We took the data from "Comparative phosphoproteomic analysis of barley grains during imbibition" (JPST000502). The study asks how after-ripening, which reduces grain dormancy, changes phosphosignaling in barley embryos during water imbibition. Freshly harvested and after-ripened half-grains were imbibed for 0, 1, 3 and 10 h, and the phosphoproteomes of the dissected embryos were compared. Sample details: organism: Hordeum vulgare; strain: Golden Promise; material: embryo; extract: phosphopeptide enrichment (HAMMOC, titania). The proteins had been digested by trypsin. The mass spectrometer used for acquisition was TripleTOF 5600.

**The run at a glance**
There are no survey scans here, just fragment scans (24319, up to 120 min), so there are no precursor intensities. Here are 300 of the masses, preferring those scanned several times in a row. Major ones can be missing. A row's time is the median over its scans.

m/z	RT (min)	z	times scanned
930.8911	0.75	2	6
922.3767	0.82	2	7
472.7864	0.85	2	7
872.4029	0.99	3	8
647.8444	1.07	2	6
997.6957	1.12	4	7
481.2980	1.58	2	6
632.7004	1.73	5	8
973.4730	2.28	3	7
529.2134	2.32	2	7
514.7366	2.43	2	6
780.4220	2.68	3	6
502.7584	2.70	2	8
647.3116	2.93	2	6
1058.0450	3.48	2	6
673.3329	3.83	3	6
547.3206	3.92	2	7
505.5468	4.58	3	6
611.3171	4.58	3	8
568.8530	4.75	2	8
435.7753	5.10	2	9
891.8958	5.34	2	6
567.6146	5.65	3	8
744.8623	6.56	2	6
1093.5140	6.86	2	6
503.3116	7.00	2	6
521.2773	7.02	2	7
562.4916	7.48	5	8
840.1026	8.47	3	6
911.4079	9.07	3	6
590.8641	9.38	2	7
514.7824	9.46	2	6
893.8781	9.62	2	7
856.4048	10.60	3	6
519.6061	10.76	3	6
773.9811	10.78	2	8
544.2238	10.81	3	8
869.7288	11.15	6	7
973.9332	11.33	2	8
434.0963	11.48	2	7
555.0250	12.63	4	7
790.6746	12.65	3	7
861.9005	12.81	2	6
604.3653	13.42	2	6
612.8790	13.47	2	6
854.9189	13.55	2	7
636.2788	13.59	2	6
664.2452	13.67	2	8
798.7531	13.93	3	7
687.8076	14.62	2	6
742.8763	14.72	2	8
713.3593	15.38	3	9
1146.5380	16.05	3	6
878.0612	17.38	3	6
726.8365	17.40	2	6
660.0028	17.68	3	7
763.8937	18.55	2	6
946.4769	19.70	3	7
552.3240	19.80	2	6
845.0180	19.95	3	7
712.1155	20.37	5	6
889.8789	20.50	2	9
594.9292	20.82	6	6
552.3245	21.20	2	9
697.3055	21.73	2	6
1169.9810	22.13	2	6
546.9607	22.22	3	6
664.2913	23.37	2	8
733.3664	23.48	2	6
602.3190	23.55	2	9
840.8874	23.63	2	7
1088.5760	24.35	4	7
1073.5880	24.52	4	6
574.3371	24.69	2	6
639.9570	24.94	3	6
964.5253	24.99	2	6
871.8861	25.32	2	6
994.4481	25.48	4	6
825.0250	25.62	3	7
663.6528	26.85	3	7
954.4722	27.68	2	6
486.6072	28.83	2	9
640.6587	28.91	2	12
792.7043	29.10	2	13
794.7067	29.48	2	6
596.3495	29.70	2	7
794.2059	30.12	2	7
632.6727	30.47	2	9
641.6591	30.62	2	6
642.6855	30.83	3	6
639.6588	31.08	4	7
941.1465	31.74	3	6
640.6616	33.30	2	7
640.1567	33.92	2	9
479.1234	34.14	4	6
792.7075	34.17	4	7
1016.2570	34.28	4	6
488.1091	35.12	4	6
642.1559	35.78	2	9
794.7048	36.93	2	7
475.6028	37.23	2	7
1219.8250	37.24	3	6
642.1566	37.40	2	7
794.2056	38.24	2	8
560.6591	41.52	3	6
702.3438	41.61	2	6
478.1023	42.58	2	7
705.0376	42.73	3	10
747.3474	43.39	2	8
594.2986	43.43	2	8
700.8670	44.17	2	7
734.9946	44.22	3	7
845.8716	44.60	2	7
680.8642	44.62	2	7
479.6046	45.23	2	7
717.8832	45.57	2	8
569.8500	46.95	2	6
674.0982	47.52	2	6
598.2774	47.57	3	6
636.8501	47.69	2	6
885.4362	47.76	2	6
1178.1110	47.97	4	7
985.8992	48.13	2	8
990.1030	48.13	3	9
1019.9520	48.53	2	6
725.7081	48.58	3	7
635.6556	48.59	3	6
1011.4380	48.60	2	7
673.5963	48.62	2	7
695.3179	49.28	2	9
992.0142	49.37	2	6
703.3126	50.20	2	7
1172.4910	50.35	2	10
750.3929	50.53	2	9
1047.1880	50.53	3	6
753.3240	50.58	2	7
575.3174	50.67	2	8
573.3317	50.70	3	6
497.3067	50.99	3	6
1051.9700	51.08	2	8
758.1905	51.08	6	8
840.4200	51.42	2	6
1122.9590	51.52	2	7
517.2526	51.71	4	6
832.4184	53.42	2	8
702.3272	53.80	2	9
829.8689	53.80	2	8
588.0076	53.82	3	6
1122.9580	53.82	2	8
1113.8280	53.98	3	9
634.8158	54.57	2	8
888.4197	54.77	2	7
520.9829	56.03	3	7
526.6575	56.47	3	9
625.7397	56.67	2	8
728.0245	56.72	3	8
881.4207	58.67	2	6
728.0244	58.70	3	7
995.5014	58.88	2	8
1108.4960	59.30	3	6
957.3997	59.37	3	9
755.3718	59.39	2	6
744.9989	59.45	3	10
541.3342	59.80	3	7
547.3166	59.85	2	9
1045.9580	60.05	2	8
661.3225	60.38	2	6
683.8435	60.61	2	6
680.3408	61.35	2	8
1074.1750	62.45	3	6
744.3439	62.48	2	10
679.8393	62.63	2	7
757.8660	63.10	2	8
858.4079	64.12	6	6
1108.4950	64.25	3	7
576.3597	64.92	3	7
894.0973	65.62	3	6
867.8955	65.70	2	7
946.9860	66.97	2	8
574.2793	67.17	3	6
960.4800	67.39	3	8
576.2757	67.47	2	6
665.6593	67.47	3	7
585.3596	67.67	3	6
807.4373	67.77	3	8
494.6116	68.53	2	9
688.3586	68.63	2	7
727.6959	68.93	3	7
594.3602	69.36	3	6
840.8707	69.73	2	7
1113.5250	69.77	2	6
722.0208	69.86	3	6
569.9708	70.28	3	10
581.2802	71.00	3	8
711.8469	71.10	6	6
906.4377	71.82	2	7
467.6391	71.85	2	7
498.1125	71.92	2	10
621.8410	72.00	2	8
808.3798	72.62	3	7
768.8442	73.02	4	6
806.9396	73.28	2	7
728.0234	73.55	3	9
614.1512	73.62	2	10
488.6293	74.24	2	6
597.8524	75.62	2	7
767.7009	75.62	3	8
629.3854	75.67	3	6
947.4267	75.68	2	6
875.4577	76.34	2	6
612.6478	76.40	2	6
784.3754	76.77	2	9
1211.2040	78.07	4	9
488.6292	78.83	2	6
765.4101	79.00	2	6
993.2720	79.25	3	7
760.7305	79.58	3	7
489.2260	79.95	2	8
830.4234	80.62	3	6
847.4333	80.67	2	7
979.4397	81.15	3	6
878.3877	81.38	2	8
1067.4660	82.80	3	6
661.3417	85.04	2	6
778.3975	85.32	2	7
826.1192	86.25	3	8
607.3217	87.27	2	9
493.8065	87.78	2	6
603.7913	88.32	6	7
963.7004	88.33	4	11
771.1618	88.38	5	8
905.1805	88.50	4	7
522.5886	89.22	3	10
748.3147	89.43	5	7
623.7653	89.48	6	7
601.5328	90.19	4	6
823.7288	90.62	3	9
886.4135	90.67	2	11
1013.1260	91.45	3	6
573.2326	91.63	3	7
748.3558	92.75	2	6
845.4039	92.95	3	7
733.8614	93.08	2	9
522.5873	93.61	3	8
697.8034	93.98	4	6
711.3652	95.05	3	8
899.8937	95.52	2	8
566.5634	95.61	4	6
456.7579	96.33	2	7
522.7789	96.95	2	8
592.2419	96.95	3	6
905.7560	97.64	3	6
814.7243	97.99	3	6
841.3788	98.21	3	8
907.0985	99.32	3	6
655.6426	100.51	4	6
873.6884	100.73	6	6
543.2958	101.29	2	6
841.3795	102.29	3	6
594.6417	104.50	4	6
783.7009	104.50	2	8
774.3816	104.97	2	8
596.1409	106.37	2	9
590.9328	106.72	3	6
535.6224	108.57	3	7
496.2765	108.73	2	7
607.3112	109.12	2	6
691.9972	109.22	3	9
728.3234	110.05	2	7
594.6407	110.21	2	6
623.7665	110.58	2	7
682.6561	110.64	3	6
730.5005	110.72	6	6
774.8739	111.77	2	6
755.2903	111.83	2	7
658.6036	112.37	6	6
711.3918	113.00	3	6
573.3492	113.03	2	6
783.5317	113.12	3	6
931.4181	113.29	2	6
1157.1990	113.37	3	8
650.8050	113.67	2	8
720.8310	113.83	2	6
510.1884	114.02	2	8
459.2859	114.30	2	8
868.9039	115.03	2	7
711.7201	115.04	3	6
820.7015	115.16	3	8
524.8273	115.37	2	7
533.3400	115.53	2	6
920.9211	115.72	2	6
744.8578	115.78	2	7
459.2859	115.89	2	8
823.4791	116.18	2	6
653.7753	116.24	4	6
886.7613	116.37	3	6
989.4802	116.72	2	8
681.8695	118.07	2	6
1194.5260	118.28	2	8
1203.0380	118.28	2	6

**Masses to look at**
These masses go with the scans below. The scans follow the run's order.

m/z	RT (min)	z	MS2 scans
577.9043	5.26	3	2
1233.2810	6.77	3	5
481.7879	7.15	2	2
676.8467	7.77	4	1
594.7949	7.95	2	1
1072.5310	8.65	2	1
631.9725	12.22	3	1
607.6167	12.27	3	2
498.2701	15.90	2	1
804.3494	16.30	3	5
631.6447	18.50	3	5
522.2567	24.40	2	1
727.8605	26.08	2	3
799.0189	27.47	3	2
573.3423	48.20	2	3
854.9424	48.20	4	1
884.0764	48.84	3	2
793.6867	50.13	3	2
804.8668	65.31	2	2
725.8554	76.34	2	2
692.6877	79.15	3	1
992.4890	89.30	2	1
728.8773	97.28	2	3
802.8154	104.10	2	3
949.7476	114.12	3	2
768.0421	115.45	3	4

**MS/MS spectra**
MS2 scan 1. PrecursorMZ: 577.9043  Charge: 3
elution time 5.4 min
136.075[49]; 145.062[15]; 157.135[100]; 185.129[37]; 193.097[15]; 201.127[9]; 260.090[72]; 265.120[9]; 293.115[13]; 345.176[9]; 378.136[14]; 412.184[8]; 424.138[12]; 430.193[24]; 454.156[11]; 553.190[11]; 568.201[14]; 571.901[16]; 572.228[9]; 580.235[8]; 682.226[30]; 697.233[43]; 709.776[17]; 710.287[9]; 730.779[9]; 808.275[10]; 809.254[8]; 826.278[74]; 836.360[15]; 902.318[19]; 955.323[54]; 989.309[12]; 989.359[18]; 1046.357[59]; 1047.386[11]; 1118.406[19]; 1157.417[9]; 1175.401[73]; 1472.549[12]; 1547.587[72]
Assignment: ALSGDLGYEENC(+305.07)R
Certainty: 85%
Alternatives: -
Peak annotations: 136.075 = imm Y, 145.062 = int. SG, 157.135 = a2+, 185.129 = b2+, 260.090 = int. SGD, 265.120 = int. YE-CO, 293.115 = int. YE, 571.901 = precursor-H2O+++, 572.228 = precursor-NH3+++, 697.233 = y3+, 730.779 = y10++, 808.275 = y4-H2O+, 809.254 = y4-NH3+, 826.278 = y4+, 955.323 = y5+, 1118.406 = y6+, 1157.417 = y7-H2O+, 1175.401 = y7+, 1547.587 = y11+

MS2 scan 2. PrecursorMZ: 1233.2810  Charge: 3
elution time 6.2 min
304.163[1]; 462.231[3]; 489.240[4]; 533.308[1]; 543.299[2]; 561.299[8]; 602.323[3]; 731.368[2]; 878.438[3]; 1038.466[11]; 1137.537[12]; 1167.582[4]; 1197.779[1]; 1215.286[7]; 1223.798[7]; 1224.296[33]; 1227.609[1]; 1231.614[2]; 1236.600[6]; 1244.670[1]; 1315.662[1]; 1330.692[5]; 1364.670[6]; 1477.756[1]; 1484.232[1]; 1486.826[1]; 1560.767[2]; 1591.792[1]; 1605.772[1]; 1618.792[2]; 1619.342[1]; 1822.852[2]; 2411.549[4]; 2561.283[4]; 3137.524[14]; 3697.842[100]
Assignment: GSAFVVPPGHPVVEISSSQGSSNLQVVC(+57.02)FEINAER
Certainty: 90%
Alternatives: -
Peak annotations: 304.163 = y2+, 462.231 = b5+, 489.240 = y4+, 533.308 = a6+, 543.299 = b6-H2O+, 561.299 = b6+, 602.323 = y5+, 731.368 = y6+, 878.438 = y7+, 1038.466 = y8+, 1137.537 = y9+, 1167.582 = b24++, 1227.609 = precursor-NH3+++, 1231.614 = b25++, 1236.600 = y10+, 1244.670 = b13+, 1330.692 = b27++, 1364.670 = y11+, 1477.756 = y12+, 1484.232 = b29++, 1486.826 = b15+, 1560.767 = y29-NH3++, 1591.792 = y13+, 1618.792 = y30++, 1822.852 = y16+, 2561.283 = b26+, 3137.524 = y29+

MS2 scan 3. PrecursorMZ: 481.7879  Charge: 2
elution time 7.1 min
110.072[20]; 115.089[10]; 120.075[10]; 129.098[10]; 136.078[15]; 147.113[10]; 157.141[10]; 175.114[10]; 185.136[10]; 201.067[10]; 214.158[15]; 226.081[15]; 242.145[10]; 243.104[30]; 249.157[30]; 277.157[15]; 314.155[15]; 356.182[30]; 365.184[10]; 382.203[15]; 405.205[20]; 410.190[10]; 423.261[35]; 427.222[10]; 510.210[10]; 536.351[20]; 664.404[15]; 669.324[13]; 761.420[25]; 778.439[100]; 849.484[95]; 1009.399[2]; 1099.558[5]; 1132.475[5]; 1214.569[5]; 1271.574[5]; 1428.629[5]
Assignment: IANQLYLK
Certainty: 99%
Alternatives: -
Peak annotations: 136.078 = imm Y, 147.113 = y1+, 277.157 = int. LY, 423.261 = y3+, 536.351 = y4+, 664.404 = y5+, 761.420 = y6-NH3+, 849.484 = y7+

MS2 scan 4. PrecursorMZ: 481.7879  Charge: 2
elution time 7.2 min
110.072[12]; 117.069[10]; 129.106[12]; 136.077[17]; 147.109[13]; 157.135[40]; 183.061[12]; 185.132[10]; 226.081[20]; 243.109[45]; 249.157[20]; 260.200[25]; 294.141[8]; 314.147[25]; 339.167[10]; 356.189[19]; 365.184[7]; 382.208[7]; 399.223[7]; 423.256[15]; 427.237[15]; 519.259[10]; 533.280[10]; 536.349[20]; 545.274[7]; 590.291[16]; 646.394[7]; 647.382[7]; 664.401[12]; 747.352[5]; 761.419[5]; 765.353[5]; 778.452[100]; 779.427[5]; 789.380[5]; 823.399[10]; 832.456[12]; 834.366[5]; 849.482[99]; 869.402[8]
The same precursor as scan 3 and at about the same time. Shared peaks include scan 3's y3+, y4+, y5+ and y7+.
Assignment: IANQLYLK
Certainty: 99%
Alternatives: -
Peak annotations: 136.077 = imm Y, 157.135 = a2+, 185.132 = b2+, 243.109 = int. NQ, 260.200 = y2+, 314.147 = int. ANQ, 423.256 = y3+, 427.237 = b4+, 519.259 = int. NQLY, 536.349 = y4+, 647.382 = y5-NH3+, 664.401 = y5+, 761.419 = y6-NH3+, 778.452 = y6+, 832.456 = y7-NH3+, 849.482 = y7+

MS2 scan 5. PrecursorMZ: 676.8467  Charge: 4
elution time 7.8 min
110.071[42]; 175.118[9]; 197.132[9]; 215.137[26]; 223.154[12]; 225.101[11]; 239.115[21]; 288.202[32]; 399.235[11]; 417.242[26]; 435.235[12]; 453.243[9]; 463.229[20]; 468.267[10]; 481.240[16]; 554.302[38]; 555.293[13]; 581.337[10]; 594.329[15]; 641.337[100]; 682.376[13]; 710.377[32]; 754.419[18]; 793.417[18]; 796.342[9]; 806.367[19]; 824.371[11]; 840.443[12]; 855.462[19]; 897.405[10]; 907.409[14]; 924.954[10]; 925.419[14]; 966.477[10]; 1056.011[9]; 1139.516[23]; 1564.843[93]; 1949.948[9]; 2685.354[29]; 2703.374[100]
Assignment: EITHIDDTVDPVRDLETISHELR isolated at M+1
Certainty: 99%
Alternatives: -
Peak annotations: 110.071 = imm H, 175.118 = y1+, 215.137 = a2+, 239.115 = int. TH, 288.202 = y2+, 399.235 = y3-H2O+, 417.242 = y3+, 453.243 = a4+, 463.229 = b4-H2O+, 481.240 = b4+, 554.302 = y4+, 581.337 = int. PVRDL, 594.329 = b5+, 641.337 = y5+, 710.377 = int. PVRDLE, 754.419 = y6+, 806.367 = b7-H2O+, 824.371 = b7+, 840.443 = y14++, 855.462 = y7+, 907.409 = b8-H2O+, 924.954 = b16++, 925.419 = b8+, 966.477 = b17-H2O++, 1139.516 = b10+, 1564.843 = y13+, 1949.948 = b17+

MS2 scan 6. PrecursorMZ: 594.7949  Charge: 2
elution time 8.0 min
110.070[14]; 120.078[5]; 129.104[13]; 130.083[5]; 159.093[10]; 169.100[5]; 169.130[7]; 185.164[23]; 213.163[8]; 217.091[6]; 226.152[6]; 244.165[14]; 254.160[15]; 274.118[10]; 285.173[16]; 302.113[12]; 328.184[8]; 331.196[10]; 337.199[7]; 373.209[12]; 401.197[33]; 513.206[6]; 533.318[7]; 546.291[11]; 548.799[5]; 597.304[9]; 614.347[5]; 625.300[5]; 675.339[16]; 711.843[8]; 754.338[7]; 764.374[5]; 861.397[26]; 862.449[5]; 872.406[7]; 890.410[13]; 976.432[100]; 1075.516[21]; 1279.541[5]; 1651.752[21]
Assignment: IVDWENTSPK
Certainty: 90%
Alternatives: -
Peak annotations: 159.093 = imm W, 185.164 = a2+, 213.163 = b2+, 226.152 = y2-H2O+, 244.165 = y2+, 274.118 = int. DW-CO, 302.113 = int. DW, 328.184 = b3+, 331.196 = y3+, 546.291 = y5+, 625.300 = b5-H2O+, 675.339 = y6+, 861.397 = y7+, 976.432 = y8+, 1075.516 = y9+

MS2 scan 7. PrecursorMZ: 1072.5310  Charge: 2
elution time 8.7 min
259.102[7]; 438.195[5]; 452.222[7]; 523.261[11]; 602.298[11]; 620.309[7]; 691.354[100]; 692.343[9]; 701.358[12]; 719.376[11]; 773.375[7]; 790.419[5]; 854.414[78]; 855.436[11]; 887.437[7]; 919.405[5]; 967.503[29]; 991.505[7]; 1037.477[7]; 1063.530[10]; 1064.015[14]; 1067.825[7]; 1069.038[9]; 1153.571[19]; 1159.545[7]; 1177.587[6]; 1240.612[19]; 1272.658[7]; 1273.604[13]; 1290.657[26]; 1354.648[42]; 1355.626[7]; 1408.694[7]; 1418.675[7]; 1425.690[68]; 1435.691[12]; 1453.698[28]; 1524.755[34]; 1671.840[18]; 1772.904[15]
Assignment: SGNLTFVANSWIYPAANYR
Certainty: 99%
Alternatives: -
Peak annotations: 259.102 = b3+, 452.222 = y3+, 523.261 = y4+, 602.298 = b6-H2O+, 620.309 = b6+, 691.354 = y6+, 701.358 = b7-H2O+, 719.376 = b7+, 773.375 = b8-NH3+, 790.419 = b8+, 854.414 = y7+, 887.437 = b9-NH3+, 967.503 = y8+, 991.505 = y17-H2O++, 1063.530 = precursor-H2O++, 1064.015 = precursor-NH3++, 1153.571 = y9+, 1159.545 = b11-H2O+, 1177.587 = b11+, 1240.612 = y10+, 1272.658 = b12-H2O+, 1273.604 = b12-NH3+, 1290.657 = b12+, 1354.648 = y11+, 1425.690 = y12+, 1435.691 = b13-H2O+, 1453.698 = b13+, 1524.755 = y13+, 1671.840 = y14+, 1772.904 = y15+

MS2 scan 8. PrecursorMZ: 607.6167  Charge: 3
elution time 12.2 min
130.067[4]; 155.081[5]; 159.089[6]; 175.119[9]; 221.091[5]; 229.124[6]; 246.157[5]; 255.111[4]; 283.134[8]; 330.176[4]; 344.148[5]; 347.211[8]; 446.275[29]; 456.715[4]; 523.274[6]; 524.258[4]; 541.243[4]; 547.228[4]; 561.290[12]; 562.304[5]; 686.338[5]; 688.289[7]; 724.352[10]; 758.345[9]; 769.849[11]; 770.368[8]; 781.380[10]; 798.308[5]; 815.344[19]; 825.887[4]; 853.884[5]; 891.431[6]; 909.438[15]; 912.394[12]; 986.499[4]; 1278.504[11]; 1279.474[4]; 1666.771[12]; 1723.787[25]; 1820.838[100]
Assignment: PGQGDRWDQGYDVTAR
Certainty: 99%
Alternatives: -
Peak annotations: 155.081 = b2+, 159.089 = imm W, 175.119 = y1+, 221.091 = int. GY, 246.157 = y2+, 330.176 = y3-NH3+, 446.275 = y4+, 561.290 = y5+, 688.289 = b12++, 724.352 = y6+, 769.849 = y13++, 781.380 = y7+, 815.344 = b15-NH3++, 853.884 = y15-NH3++, 891.431 = y8-H2O+, 909.438 = y8+, 912.394 = b8+, 1666.771 = y14+, 1723.787 = y15+, 1820.838 = precursor+

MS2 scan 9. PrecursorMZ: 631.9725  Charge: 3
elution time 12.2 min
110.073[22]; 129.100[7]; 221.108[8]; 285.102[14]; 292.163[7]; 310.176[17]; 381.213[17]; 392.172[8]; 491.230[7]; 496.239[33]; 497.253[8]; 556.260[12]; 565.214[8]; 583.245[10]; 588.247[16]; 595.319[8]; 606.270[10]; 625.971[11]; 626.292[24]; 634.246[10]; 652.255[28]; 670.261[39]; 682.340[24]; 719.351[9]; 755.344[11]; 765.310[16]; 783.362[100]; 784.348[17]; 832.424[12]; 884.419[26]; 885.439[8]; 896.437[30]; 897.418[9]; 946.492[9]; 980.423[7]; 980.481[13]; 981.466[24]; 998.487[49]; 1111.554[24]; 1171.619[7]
Assignment: HM(+15.99)GPGSSIINTTSVN(+0.98)AYK
Certainty: 90%
Alternatives: -
Peak annotations: 110.073 = imm H, 285.102 = b2+, 292.163 = y2-H2O+, 310.176 = y2+, 381.213 = y3+, 392.172 = b8++, 491.230 = y9-NH3++, 496.239 = y4+, 556.260 = b11++, 565.214 = b6-H2O+, 595.319 = y5+, 625.971 = precursor-H2O+++, 626.292 = precursor-NH3+++, 652.255 = b7-H2O+, 670.261 = b7+, 682.340 = y6+, 719.351 = y14-H2O++, 784.348 = b16-NH3++, 884.419 = y8+, 896.437 = b9+, 980.481 = y9-H2O+, 981.466 = y9-NH3+, 998.487 = y9+, 1111.554 = y10+

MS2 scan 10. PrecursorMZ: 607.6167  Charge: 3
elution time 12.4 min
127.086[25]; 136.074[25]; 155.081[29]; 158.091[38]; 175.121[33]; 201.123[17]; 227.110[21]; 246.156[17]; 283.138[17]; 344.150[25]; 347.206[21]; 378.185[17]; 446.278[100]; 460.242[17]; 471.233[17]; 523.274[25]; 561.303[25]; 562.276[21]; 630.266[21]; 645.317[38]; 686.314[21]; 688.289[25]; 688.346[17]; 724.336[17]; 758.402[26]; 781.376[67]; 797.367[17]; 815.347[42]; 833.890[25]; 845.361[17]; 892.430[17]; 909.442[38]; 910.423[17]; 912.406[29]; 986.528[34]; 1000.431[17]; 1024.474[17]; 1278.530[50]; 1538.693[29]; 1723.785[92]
The same precursor as scan 8 and at about the same time. Shared peaks include scan 8's b12++, y1+, y2+, y4+, y5+, y7+, y8+ and y15+.
Assignment: PGQGDRWDQGYDVTAR
Certainty: 99%
Alternatives: -
Peak annotations: 127.086 = a2+, 136.074 = imm Y, 155.081 = b2+, 158.091 = y1-NH3+, 175.121 = y1+, 201.123 = int. VT, 246.156 = y2+, 283.138 = b3+, 347.206 = y3+, 446.278 = y4+, 561.303 = y5+, 688.289 = b12++, 781.376 = y7+, 797.367 = b7+, 815.347 = b15-NH3++, 833.890 = y14++, 892.430 = y8-NH3+, 909.442 = y8+, 912.406 = b8+, 1024.474 = y9+, 1538.693 = y13+, 1723.785 = y15+

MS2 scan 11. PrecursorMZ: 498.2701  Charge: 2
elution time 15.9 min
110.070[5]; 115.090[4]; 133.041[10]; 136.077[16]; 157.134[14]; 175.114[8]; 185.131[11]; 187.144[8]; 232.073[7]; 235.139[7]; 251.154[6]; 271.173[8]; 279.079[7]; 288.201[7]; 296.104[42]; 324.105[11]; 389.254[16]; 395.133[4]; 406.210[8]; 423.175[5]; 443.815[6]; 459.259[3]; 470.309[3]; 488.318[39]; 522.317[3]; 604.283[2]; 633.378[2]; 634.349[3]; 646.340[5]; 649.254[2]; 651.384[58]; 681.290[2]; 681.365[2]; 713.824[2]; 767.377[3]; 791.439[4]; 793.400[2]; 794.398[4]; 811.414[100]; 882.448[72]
Assignment: IAC(+57.02)YVTIR
Certainty: 99%
Alternatives: -
Peak annotations: 136.077 = imm Y, 157.134 = a2+, 185.131 = b2+, 232.073 = int. AC(+57.02), 271.173 = y2-NH3+, 288.201 = y2+, 389.254 = y3+, 406.210 = y6++, 470.309 = y4-H2O+, 488.318 = y4+, 633.378 = y5-H2O+, 634.349 = y5-NH3+, 651.384 = y5+, 793.400 = y6-H2O+, 794.398 = y6-NH3+, 811.414 = y6+, 882.448 = y7+

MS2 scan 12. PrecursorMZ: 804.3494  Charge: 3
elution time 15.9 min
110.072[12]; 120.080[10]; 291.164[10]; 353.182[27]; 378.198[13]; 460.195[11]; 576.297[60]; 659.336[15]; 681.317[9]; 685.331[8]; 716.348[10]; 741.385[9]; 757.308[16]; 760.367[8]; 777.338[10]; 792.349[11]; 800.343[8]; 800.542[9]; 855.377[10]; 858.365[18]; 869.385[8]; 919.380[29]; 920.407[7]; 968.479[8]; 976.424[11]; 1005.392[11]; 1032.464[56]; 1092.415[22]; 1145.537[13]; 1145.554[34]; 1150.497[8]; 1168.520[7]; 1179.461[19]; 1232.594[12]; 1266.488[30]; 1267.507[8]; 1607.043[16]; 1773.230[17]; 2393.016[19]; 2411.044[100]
Assignment: M(+15.99)EEERVELLSSSM(+15.99)TT(+79.97)PTSSGK
Certainty: 98%
Alternatives: -
Peak annotations: 291.164 = y3+, 378.198 = y4+, 460.195 = b7++, 576.297 = y6+, 659.336 = y7-H3PO4+, 757.308 = y7+, 777.338 = b13++, 855.377 = b7-CH4SO+, 858.365 = y8+, 869.385 = b15-H3PO4++, 919.380 = b7+, 1005.392 = y9+, 1032.464 = b8+, 1092.415 = y10+, 1145.554 = b9+, 1168.520 = y12-H3PO4+, 1179.461 = y11+, 1232.594 = b10+, 1266.488 = y12+, 2411.044 = precursor+

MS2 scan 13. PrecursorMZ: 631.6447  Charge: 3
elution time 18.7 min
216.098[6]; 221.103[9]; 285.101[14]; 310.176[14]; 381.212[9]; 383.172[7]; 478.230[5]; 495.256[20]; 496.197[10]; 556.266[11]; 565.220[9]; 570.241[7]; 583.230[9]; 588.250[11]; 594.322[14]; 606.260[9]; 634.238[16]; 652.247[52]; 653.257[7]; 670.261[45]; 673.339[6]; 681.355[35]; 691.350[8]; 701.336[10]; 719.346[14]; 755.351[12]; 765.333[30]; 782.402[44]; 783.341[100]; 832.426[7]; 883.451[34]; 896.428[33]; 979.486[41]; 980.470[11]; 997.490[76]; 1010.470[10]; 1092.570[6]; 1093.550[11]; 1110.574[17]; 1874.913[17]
Relative to scan 9, this peptide measures about 0.98 Da lighter. Shared peaks include that scan's b2+, b7+, b9+, b11++, y2+ and y3+. Moved by the same mass: that scan's y4+ to 495.256, y5+ to 594.322, y6+ to 681.355, y8+ to 883.451, y9+ to 997.490.
Assignment: HM(+15.99)GPGSSIINTTSVNAYK
Certainty: 99%
Alternatives: -
Peak annotations: 216.098 = int. NT, 221.103 = b2-CH4SO+, 285.101 = b2+, 310.176 = y2+, 381.212 = y3+, 383.172 = b8-H2O++, 478.230 = y4-NH3+, 495.256 = y4+, 496.197 = b5+, 556.266 = b11++, 565.220 = b6-H2O+, 583.230 = b6+, 594.322 = y5+, 606.260 = b7-CH4SO+, 652.247 = b7-H2O+, 670.261 = b7+, 681.355 = y6+, 719.346 = b8-CH4SO+, 755.351 = a8+, 765.333 = b8-H2O+, 782.402 = y7+, 783.341 = b8+, 832.426 = b9-CH4SO+, 883.451 = y8+, 896.428 = b9+, 979.486 = y9-H2O+, 980.470 = y9-NH3+, 997.490 = y9+, 1010.470 = b10+, 1092.570 = y10-H2O+, 1093.550 = y10-NH3+, 1110.574 = y10+

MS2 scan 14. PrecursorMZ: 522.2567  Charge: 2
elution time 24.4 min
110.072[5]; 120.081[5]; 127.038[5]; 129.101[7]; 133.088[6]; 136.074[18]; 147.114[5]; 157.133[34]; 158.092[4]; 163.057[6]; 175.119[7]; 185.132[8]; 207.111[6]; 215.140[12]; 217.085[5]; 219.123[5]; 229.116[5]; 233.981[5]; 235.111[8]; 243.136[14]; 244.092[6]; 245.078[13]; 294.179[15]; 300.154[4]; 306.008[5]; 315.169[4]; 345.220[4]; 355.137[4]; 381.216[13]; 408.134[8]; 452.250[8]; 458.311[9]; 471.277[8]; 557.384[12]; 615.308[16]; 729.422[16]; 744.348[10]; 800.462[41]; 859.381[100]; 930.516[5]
Assignment: ALDEYASFK
Certainty: 99%
Alternatives: -
Peak annotations: 120.081 = imm F, 129.101 = y1-H2O+, 136.074 = imm Y, 147.114 = y1+, 157.133 = a2+, 185.132 = b2+, 229.116 = int. LD, 245.078 = int. DE, 294.179 = y2+, 300.154 = b3+, 381.216 = y3+, 452.250 = y4+, 615.308 = y5+, 744.348 = y6+, 859.381 = y7+

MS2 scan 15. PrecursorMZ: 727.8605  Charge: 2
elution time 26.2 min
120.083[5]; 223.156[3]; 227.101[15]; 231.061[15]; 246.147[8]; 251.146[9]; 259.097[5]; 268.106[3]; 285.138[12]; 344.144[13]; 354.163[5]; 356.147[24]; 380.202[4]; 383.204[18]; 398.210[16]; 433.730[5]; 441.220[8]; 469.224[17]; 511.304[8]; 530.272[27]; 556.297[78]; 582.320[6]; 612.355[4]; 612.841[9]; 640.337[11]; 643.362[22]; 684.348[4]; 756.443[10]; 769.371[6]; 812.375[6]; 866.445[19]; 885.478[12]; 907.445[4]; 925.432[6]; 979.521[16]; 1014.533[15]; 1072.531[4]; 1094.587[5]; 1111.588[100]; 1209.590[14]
Assignment: DDLPEELIFHIN
Certainty: 99%
Alternatives: -
Peak annotations: 120.083 = imm F, 231.061 = b2+, 246.147 = y2+, 259.097 = int. EE, 285.138 = int. FH, 344.144 = b3+, 356.147 = int. PEE, 383.204 = y3+, 511.304 = int. LIFH, 530.272 = y4+, 556.297 = y9++, 582.320 = int. PEELI, 612.841 = y10++, 643.362 = y5+, 756.443 = y6+, 812.375 = b7+, 907.445 = b8-H2O+, 1014.533 = y8+, 1072.531 = b9+, 1111.588 = y9+, 1209.590 = b10+

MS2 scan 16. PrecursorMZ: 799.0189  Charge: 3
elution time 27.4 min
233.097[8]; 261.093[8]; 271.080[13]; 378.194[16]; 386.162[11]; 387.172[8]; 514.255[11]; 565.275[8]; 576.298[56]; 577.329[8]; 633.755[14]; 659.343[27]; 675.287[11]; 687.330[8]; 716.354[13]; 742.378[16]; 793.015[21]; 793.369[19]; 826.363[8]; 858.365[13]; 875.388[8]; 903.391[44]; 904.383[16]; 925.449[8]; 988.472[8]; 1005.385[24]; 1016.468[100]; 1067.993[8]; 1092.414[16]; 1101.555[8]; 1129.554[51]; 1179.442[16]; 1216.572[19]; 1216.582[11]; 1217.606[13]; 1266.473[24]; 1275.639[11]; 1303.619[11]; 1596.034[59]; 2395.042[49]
Compared with scan 12, this peptide measures about 15.99 Da lighter. The peaks in common include scan 12's y4+, y6+, y8+, y9+, y10+, y11+ and y12+. Shifted by that mass: scan 12's b7+ to 903.391, b8+ to 1016.468, b9+ to 1129.554, b10+ to 1216.582.
Assignment: MEEERVELLSSSM(+15.99)TT(+79.97)PTSSGK
Certainty: 90%
Alternatives: MEEERVELLSSSM(+15.99)T(+79.97)TPTSSGK, 5%
The doubt is over which residue is modified.
Peak annotations (first sequence): 233.097 = a2+, 261.093 = b2+, 378.194 = y4+, 565.275 = b9++, 576.298 = y6+, 633.755 = y12++, 659.343 = y7-H3PO4+, 675.287 = b5+, 687.330 = b12-NH3++, 793.015 = precursor-H2O+++, 858.365 = y8+, 875.388 = a7+, 903.391 = b7+, 988.472 = a8+, 1005.385 = y9+, 1016.468 = b8+, 1067.993 = y19++, 1092.414 = y10+, 1101.555 = a9+, 1129.554 = b9+, 1179.442 = y11+, 1216.582 = b10+, 1266.473 = y12+, 1303.619 = b11+, 2395.042 = precursor+

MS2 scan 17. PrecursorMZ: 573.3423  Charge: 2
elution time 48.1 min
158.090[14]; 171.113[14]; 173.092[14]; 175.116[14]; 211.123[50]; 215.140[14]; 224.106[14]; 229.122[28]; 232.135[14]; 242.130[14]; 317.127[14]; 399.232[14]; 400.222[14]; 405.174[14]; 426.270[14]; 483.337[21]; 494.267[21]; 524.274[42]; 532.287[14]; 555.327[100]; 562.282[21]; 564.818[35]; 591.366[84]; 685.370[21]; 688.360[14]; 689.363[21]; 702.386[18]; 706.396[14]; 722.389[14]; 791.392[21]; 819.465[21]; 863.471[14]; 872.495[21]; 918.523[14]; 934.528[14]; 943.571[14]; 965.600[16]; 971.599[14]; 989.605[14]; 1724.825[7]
Assignment: RAVLDFVAVR
Certainty: 98%
Alternatives: -
Peak annotations: 158.090 = y1-NH3+, 171.113 = int. AV, 175.116 = y1+, 211.123 = b2-NH3+, 555.327 = b5+, 564.818 = precursor-NH3++, 591.366 = y5+, 685.370 = b6-NH3+, 688.360 = y6-H2O+, 689.363 = y6-NH3+, 702.386 = b6+, 706.396 = y6+, 819.465 = y7+, 872.495 = b8+, 918.523 = y8+

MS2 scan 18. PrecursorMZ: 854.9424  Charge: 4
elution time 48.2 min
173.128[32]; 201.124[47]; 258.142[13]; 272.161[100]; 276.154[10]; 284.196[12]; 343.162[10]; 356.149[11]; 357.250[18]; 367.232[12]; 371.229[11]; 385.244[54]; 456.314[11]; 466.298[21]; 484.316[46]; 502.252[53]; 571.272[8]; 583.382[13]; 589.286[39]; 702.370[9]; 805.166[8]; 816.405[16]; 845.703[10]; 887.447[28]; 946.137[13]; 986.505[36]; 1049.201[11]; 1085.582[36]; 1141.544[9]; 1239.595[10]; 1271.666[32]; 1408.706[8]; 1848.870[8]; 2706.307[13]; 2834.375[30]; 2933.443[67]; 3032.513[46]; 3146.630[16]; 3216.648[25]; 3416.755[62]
Assignment: SLALVVQDIDADERVPWTHWVVANISPEEK
Certainty: 99%
Alternatives: -
Peak annotations: 173.128 = a2+, 201.124 = b2+, 258.142 = y2-H2O+, 272.161 = b3+, 276.154 = y2+, 284.196 = int. ALV, 343.162 = int. VQD, 357.250 = a4+, 367.232 = b4-H2O+, 385.244 = b4+, 466.298 = b5-H2O+, 484.316 = b5+, 502.252 = y4+, 571.272 = y5-H2O+, 583.382 = b6+, 589.286 = y5+, 702.370 = y6+, 816.405 = y7+, 887.447 = y8+, 986.505 = y9+, 1049.201 = y27+++, 1085.582 = y10+, 1239.595 = y21++, 1271.666 = y11+, 1408.706 = y12+, 2706.307 = y23+, 2834.375 = y24+, 2933.443 = y25+, 3032.513 = y26+, 3216.648 = y28+, 3416.755 = precursor+

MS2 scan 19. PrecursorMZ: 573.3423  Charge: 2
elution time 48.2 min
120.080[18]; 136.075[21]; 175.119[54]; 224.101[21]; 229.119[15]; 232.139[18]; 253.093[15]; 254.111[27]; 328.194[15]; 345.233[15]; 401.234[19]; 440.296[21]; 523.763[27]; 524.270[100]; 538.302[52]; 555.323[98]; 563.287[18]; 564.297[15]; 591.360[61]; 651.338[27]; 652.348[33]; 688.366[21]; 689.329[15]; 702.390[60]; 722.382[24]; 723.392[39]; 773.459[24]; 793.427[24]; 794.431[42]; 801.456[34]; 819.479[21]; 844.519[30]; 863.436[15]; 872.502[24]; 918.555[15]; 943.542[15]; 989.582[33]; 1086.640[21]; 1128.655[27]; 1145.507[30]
Same precursor as scan 17 and at about the same time. Recurring here: that scan's b5+, b6+, b8+, y1+, y5+ and y7+.
Assignment: RAVLDFVAVR
Certainty: 99%
Alternatives: -
Peak annotations: 120.080 = imm F, 175.119 = y1+, 229.119 = int. LD, 328.194 = y3-NH3+, 401.234 = b7++, 440.296 = b4+, 538.302 = b5-NH3+, 555.323 = b5+, 591.360 = y5+, 688.366 = y6-H2O+, 702.390 = b6+, 801.456 = b7+, 819.479 = y7+, 872.502 = b8+, 918.555 = y8+, 989.582 = y9+

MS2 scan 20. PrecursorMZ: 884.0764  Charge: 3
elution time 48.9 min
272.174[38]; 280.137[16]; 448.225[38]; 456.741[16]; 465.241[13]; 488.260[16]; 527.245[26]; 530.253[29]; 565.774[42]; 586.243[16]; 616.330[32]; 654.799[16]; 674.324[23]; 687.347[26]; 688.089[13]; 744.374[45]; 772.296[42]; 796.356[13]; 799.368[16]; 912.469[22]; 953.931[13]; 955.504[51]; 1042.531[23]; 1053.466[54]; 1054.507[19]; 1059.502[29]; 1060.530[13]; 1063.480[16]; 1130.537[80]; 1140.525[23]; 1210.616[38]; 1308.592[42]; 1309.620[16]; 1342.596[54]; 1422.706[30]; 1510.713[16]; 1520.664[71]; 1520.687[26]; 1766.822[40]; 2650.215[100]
Assignment: HAAPAPAAGPAM(+15.99)APDPASPAIGEFS(+79.97)PR
Certainty: 99%
Alternatives: -
Peak annotations: 272.174 = y2+, 280.137 = b3+, 448.225 = b5+, 456.741 = b11++, 465.241 = int. PAPAAG, 488.260 = y4-H3PO4+, 527.245 = y9++, 530.253 = b12++, 565.774 = b13++, 586.243 = y4+, 616.330 = b7+, 654.799 = y12++, 674.324 = y6-H3PO4+, 687.347 = b8+, 744.374 = b9+, 772.296 = y6+, 796.356 = y15++, 799.368 = b18++, 912.469 = b11+, 953.931 = y18++, 955.504 = y9-H3PO4+, 1042.531 = y10-H3PO4+, 1053.466 = y9+, 1059.502 = b12+, 1130.537 = b13+, 1140.525 = y10+, 1210.616 = y12-H3PO4+, 1308.592 = y12+, 1342.596 = b15+, 1422.706 = y14-H3PO4+, 1510.713 = b17+, 1520.687 = y14+, 2650.215 = precursor+

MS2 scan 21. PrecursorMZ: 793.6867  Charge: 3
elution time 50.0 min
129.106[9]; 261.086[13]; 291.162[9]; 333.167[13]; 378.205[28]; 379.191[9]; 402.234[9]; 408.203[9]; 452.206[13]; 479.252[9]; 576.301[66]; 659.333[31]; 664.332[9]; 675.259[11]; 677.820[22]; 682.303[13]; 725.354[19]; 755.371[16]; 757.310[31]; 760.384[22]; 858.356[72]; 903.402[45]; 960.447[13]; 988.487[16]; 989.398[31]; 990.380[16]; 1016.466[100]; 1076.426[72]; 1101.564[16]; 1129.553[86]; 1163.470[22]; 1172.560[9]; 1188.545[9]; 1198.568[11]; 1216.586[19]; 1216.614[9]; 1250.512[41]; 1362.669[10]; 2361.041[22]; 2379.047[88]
Against scan 16, this peptide measures about 16.00 Da lighter. Recurring here: scan 16's b2+, b7+, b8+, b9+, b10+, y6+ and y8+. Moved by the same mass: scan 16's y9+ to 989.398, y10+ to 1076.426, y11+ to 1163.470.
Assignment: MEEERVELLSSSMTT(+79.97)PTSSGK
Certainty: 98%
Alternatives: -
Peak annotations: 261.086 = b2+, 291.162 = y3+, 378.205 = y4+, 452.206 = b7++, 479.252 = y5+, 576.301 = y6+, 659.333 = y7-H3PO4+, 682.303 = y13++, 757.310 = y7+, 760.384 = y8-H3PO4+, 858.356 = y8+, 903.402 = b7+, 989.398 = y9+, 1016.466 = b8+, 1076.426 = y10+, 1101.564 = a9+, 1129.553 = b9+, 1163.470 = y11+, 1198.568 = b10-H2O+, 1216.586 = b10+, 1250.512 = y12+, 2379.047 = precursor+

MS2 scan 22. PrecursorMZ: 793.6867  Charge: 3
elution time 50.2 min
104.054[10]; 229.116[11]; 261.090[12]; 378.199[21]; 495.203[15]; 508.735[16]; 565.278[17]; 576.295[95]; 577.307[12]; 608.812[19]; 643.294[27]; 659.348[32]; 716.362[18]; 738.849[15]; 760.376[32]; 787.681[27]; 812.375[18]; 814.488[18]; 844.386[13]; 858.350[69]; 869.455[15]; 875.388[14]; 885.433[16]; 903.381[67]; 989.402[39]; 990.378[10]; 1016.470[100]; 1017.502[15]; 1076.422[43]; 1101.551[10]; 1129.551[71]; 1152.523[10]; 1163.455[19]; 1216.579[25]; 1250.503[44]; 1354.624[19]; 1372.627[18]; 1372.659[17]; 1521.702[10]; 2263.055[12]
Same precursor as scan 21 and at about the same time. Recurring here: that scan's b10+, y4+, y6+, y8+, y9+, y10+, y11+ and y12+.
Assignment: MEEERVELLSSSMTT(+79.97)PTSSGK
Certainty: 75%
Alternatives: MEEERVELLSSSMT(+79.97)TPTSSGK, 20%
The doubt is over which residue is modified.
Peak annotations (first sequence): 104.054 = imm M, 229.116 = int. VE, 261.090 = b2+, 378.199 = y4+, 495.203 = y9++, 508.735 = b8++, 565.278 = b9++, 576.295 = y6+, 659.348 = y7-H3PO4+, 738.849 = y14++, 760.376 = y8-H3PO4+, 787.681 = precursor-H2O+++, 844.386 = y16-NH3++, 858.350 = y8+, 875.388 = a7+, 903.381 = b7+, 989.402 = y9+, 1016.470 = b8+, 1076.422 = y10+, 1101.551 = a9+, 1129.551 = b9+, 1152.523 = y12-H3PO4+, 1163.455 = y11+, 1216.579 = b10+, 1250.503 = y12+, 1372.627 = b12-H2O+, 1521.702 = b13+

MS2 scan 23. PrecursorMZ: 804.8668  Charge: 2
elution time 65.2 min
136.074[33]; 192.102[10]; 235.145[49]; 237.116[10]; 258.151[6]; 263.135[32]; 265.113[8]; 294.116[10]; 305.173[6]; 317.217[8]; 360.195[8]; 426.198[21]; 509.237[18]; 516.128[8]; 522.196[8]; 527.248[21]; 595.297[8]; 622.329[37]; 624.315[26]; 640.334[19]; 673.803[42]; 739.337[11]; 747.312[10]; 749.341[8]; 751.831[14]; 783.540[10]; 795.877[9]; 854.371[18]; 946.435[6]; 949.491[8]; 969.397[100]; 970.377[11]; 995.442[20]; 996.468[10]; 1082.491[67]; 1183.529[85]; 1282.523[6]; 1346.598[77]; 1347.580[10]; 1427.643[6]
Assignment: YVYTIDDDC(+57.02)FVAK
Certainty: 99%
Alternatives: -
Peak annotations: 136.074 = imm Y, 235.145 = a2+, 263.135 = b2+, 317.217 = y3+, 426.198 = b3+, 509.237 = b4-H2O+, 527.248 = b4+, 622.329 = b5-H2O+, 624.315 = y5+, 640.334 = b5+, 673.803 = y11++, 739.337 = y6+, 854.371 = y7+, 969.397 = y8+, 1082.491 = y9+, 1183.529 = y10+, 1346.598 = y11+, 1427.643 = y12-H2O+

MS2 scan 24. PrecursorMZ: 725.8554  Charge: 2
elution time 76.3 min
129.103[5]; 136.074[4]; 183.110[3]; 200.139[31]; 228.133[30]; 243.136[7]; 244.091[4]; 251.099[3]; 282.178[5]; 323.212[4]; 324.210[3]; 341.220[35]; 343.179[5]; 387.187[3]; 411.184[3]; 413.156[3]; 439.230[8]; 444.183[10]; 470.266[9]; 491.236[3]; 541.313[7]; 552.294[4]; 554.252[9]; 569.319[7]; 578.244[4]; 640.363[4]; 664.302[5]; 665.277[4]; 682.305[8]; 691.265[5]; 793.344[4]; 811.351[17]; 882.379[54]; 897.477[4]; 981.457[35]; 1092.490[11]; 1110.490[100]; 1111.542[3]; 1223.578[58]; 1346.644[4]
Assignment: NLIEVAEQDYEK
Certainty: 99%
Alternatives: -
Peak annotations: 129.103 = y1-H2O+, 136.074 = imm Y, 200.139 = a2+, 228.133 = b2+, 243.136 = int. IE, 244.091 = int. QD, 323.212 = b3-H2O+, 341.220 = b3+, 470.266 = b4+, 491.236 = y8++, 552.294 = b5-NH3+, 554.252 = y4+, 569.319 = b5+, 640.363 = b6+, 664.302 = y5-H2O+, 665.277 = y5-NH3+, 682.305 = y5+, 793.344 = y6-H2O+, 811.351 = y6+, 882.379 = y7+, 897.477 = b8+, 981.457 = y8+, 1092.490 = y9-H2O+, 1110.490 = y9+, 1223.578 = y10+

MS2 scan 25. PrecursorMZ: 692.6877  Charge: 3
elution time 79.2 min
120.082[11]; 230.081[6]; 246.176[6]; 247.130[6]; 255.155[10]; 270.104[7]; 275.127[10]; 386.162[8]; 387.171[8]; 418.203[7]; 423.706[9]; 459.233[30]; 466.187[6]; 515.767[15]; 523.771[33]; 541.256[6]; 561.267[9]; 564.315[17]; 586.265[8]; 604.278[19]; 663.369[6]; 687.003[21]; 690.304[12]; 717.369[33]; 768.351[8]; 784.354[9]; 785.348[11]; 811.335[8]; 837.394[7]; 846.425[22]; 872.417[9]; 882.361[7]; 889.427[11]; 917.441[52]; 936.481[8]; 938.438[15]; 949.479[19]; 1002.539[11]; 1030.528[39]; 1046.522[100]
Assignment: HHESLLEALPGDNVGFNVK
Certainty: 99%
Alternatives: -
Peak annotations: 120.082 = imm F, 246.176 = y2+, 247.130 = a2+, 275.127 = b2+, 386.162 = b3-H2O+, 423.706 = b7++, 459.233 = b8++, 515.767 = b9++, 523.771 = y10++, 564.315 = y5+, 586.265 = b5-H2O+, 604.278 = b5+, 687.003 = precursor-NH3+++, 717.369 = b6+, 846.425 = b7+, 917.441 = b8+, 949.479 = y9+, 1002.539 = a9+, 1030.528 = b9+, 1046.522 = y10+

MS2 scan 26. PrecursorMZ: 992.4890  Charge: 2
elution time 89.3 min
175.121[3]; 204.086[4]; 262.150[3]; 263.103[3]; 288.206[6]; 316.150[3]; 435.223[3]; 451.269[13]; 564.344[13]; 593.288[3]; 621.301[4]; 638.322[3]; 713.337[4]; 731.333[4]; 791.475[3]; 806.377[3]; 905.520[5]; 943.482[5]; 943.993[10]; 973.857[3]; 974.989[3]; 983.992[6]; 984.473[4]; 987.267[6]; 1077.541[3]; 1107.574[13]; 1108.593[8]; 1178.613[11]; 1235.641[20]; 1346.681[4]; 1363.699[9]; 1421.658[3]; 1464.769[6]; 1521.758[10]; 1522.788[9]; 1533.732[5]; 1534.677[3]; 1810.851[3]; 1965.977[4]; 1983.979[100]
Assignment: LSDFGTQGADSNNILYLR
Certainty: 99%
Alternatives: -
Peak annotations: 175.121 = y1+, 263.103 = int. DF, 288.206 = y2+, 316.150 = b3+, 451.269 = y3+, 564.344 = y4+, 731.333 = b7-H2O+, 791.475 = y6+, 806.377 = b8+, 905.520 = y7+, 983.992 = precursor-NH3++, 1107.574 = y9+, 1178.613 = y10+, 1235.641 = y11+, 1346.681 = y12-NH3+, 1363.699 = y12+, 1464.769 = y13+, 1521.758 = y14+, 1533.732 = b15+, 1983.979 = precursor+

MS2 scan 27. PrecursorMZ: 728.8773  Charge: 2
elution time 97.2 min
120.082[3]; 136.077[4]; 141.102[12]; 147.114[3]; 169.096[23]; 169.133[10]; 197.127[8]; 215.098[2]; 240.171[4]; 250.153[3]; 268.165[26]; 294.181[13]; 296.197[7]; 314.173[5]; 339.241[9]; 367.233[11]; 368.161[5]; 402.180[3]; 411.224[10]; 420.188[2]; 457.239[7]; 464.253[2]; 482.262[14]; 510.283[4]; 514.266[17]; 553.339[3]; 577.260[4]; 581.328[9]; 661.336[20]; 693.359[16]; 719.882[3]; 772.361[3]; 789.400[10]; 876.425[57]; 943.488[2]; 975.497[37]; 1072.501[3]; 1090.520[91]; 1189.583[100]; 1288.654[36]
Assignment: APVVDVSQFGYFK
Certainty: 99%
Alternatives: -
Peak annotations: 120.082 = imm F, 136.077 = imm Y, 141.102 = a2+, 147.114 = y1+, 169.096 = b2+, 169.133 = int. PV-CO, 197.127 = int. PV, 240.171 = a3+, 250.153 = b3-H2O+, 268.165 = b3+, 294.181 = y2+, 296.197 = int. PVV, 314.173 = int. VVD, 339.241 = a4+, 367.233 = b4+, 368.161 = int. FGY, 411.224 = int. PVVD, 420.188 = int. SQFG, 457.239 = y3+, 464.253 = b5-H2O+, 482.262 = b5+, 514.266 = y4+, 581.328 = b6+, 661.336 = y5+, 693.359 = y12++, 719.882 = precursor-H2O++, 772.361 = y6-NH3+, 789.400 = y6+, 876.425 = y7+, 943.488 = b9+, 975.497 = y8+, 1072.501 = y9-H2O+, 1090.520 = y9+, 1189.583 = y10+, 1288.654 = y11+

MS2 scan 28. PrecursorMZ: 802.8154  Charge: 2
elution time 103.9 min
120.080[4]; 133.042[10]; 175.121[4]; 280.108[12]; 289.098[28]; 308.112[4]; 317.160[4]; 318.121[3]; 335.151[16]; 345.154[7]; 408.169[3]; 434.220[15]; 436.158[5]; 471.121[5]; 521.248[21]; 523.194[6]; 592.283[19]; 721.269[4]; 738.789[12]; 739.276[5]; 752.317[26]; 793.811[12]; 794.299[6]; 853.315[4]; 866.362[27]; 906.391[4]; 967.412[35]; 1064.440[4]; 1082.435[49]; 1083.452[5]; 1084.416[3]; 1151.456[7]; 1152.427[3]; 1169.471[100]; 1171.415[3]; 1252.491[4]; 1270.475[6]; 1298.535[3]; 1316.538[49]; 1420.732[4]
Assignment: GAC(+57.02)FSDTNC(+57.02)ASVC(+57.02)R
Certainty: 99%
Alternatives: -
Peak annotations: 120.080 = imm F, 133.042 = imm C(cam), 175.121 = y1+, 289.098 = b3+, 318.121 = y2-NH3+, 335.151 = y2+, 408.169 = a4+, 434.220 = y3+, 436.158 = b4+, 521.248 = y4+, 523.194 = b5+, 592.283 = y5+, 721.269 = b7-H2O+, 738.789 = y12++, 739.276 = b7+, 752.317 = y6+, 793.811 = precursor-H2O++, 794.299 = precursor-NH3++, 853.315 = b8+, 866.362 = y7+, 967.412 = y8+, 1064.440 = y9-H2O+, 1082.435 = y9+, 1151.456 = y10-H2O+, 1152.427 = y10-NH3+, 1169.471 = y10+, 1171.415 = b11+, 1252.491 = b12-H2O+, 1270.475 = b12+, 1298.535 = y11-H2O+, 1316.538 = y11+

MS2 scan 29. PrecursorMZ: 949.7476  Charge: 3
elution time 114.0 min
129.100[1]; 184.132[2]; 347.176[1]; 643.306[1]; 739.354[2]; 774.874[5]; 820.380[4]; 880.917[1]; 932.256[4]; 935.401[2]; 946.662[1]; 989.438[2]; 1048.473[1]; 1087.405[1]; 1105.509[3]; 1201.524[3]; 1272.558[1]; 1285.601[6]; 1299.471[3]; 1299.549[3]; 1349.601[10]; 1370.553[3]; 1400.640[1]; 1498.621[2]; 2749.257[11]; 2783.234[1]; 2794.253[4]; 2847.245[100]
Assignment: AFGASSAGDRS(+79.97)PDAKPM(+15.99)GLDAQTSEER
Certainty: 50%
Alternatives: AFGAS(+79.97)SAGDRSPDAKPM(+15.99)GLDAQTSEER, 20%; AFGASS(+79.97)AGDRSPDAKPM(+15.99)GLDAQTSEER, 20%
The doubt is over which residue is modified.
Peak annotations (first sequence): 347.176 = b4+, 739.354 = y13++, 774.874 = y14++, 820.380 = y7+, 880.917 = y16++, 935.401 = y8+, 989.438 = b11-H3PO4+, 1048.473 = y9+, 1087.405 = b11+, 1105.509 = y10+, 1201.524 = b13-H3PO4+, 1272.558 = b25++, 1285.601 = y12-CH4SO+, 1349.601 = y12+, 1370.553 = b14+, 1400.640 = b15-H3PO4+, 1498.621 = b15+, 2847.245 = precursor+

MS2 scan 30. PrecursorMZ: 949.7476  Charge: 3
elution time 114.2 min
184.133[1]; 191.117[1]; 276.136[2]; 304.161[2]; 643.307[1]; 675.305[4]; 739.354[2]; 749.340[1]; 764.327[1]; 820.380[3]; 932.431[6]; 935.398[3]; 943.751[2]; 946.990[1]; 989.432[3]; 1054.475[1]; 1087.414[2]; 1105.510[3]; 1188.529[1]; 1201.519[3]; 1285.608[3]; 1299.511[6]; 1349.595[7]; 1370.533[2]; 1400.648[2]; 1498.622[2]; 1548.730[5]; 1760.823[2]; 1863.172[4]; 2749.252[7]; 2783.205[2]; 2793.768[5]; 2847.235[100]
Assignment: AFGASSAGDRS(+79.97)PDAKPM(+15.99)GLDAQTSEER
Certainty: 70%
Alternatives: AFGAS(+79.97)SAGDRSPDAKPM(+15.99)GLDAQTSEER, 10%; AFGASS(+79.97)AGDRSPDAKPM(+15.99)GLDAQTSEER, 10%
The doubt is over which residue is modified.
Peak annotations (first sequence): 191.117 = a2+, 276.136 = b3+, 304.161 = y2+, 643.307 = y12-CH4SO++, 675.305 = y12++, 739.354 = y13++, 749.340 = y6+, 764.327 = b9+, 820.380 = y7+, 935.398 = y8+, 943.751 = precursor-H2O+++, 989.432 = b11-H3PO4+, 1087.414 = b11+, 1105.510 = y10+, 1201.519 = b13-H3PO4+, 1285.608 = y12-CH4SO+, 1299.511 = b13+, 1349.595 = y12+, 1370.533 = b14+, 1400.648 = b15-H3PO4+, 1498.622 = b15+, 1548.730 = y14+, 1760.823 = y16+, 2847.235 = precursor+

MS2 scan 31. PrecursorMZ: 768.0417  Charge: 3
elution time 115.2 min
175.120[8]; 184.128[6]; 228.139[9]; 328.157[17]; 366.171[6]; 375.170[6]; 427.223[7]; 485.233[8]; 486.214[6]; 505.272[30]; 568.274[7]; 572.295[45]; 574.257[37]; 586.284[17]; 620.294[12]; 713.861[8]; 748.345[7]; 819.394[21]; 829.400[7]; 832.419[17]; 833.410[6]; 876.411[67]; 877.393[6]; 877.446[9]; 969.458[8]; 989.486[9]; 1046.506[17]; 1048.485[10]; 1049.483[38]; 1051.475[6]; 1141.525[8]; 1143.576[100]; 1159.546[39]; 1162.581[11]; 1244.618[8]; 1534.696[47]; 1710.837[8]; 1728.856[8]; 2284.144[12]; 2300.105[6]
Assignment: AQQVM(+15.99)PSAGTATPGIGAQDGATTR
Certainty: 99%
Alternatives: -
Peak annotations: 175.120 = y1+, 328.157 = b3+, 366.171 = y7-NH3++, 375.170 = int. QVM(+15.99), 427.223 = b4+, 485.233 = int. PSAGTA, 505.272 = y5+, 572.295 = y12++, 574.257 = b5+, 620.294 = y6+, 748.345 = y7+, 819.394 = y8+, 829.400 = b8+, 876.411 = y9+, 969.458 = b10-H2O+, 989.486 = y10+, 1046.506 = y11+, 1141.525 = b12-H2O+, 1143.576 = y12+, 1159.546 = b12+, 1244.618 = y13+, 1710.837 = y19-H2O+, 1728.856 = y19+

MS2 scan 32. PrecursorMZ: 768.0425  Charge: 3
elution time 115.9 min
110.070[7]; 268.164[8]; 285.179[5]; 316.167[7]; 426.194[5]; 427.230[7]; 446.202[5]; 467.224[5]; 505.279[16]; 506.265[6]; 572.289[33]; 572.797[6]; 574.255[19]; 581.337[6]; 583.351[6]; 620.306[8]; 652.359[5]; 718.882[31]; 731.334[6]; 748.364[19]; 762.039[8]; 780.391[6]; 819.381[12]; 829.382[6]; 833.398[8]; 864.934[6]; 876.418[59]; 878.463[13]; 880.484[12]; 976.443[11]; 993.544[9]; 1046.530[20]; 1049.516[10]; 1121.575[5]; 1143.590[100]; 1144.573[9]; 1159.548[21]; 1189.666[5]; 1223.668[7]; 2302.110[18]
The same precursor as scan 31. Shared peaks include that scan's b12+, y5+, y6+, y8+, y9+, y11+, y12+ and y12++.
Assignment: AQQVM(+15.99)PSAGTATPGIGAQDGATTR
Certainty: 90%
Alternatives: -
Peak annotations: 427.230 = b4+, 505.279 = y5+, 572.289 = y12++, 574.255 = b5+, 620.306 = y6+, 731.334 = y7-NH3+, 748.364 = y7+, 762.039 = precursor-H2O+++, 819.381 = y8+, 829.382 = b8+, 864.934 = y19++, 876.418 = y9+, 1046.530 = y11+, 1143.590 = y12+, 1159.548 = b12+, 2302.110 = precursor+

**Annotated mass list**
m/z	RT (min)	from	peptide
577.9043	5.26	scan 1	ALSGDLGYEENC(+305.07)R
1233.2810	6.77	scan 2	GSAFVVPPGHPVVEISSSQGSSNLQVVC(+57.02)FEINAER
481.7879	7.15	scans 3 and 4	IANQLYLK
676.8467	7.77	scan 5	EITHIDDTVDPVRDLETISHELR isolated at M+1
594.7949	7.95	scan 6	IVDWENTSPK
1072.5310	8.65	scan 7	SGNLTFVANSWIYPAANYR
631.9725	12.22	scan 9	HM(+15.99)GPGSSIINTTSVN(+0.98)AYK
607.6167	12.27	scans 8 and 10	PGQGDRWDQGYDVTAR
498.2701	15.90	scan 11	IAC(+57.02)YVTIR
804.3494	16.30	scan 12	M(+15.99)EEERVELLSSSM(+15.99)TT(+79.97)PTSSGK
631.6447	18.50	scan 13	HM(+15.99)GPGSSIINTTSVNAYK
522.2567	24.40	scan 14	ALDEYASFK
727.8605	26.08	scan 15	DDLPEELIFHIN
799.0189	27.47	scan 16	MEEERVELLSSSM(+15.99)TT(+79.97)PTSSGK (site uncertain)
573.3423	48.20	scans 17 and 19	RAVLDFVAVR
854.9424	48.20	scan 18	SLALVVQDIDADERVPWTHWVVANISPEEK
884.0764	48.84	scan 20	HAAPAPAAGPAM(+15.99)APDPASPAIGEFS(+79.97)PR
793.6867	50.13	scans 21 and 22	MEEERVELLSSSMTT(+79.97)PTSSGK
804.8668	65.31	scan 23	YVYTIDDDC(+57.02)FVAK
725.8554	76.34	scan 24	NLIEVAEQDYEK
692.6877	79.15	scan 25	HHESLLEALPGDNVGFNVK
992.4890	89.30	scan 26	LSDFGTQGADSNNILYLR
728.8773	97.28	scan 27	APVVDVSQFGYFK
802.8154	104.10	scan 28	GAC(+57.02)FSDTNC(+57.02)ASVC(+57.02)R
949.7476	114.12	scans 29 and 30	AFGASSAGDRS(+79.97)PDAKPM(+15.99)GLDAQTSEER (site uncertain)
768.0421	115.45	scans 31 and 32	AQQVM(+15.99)PSAGTATPGIGAQDGATTR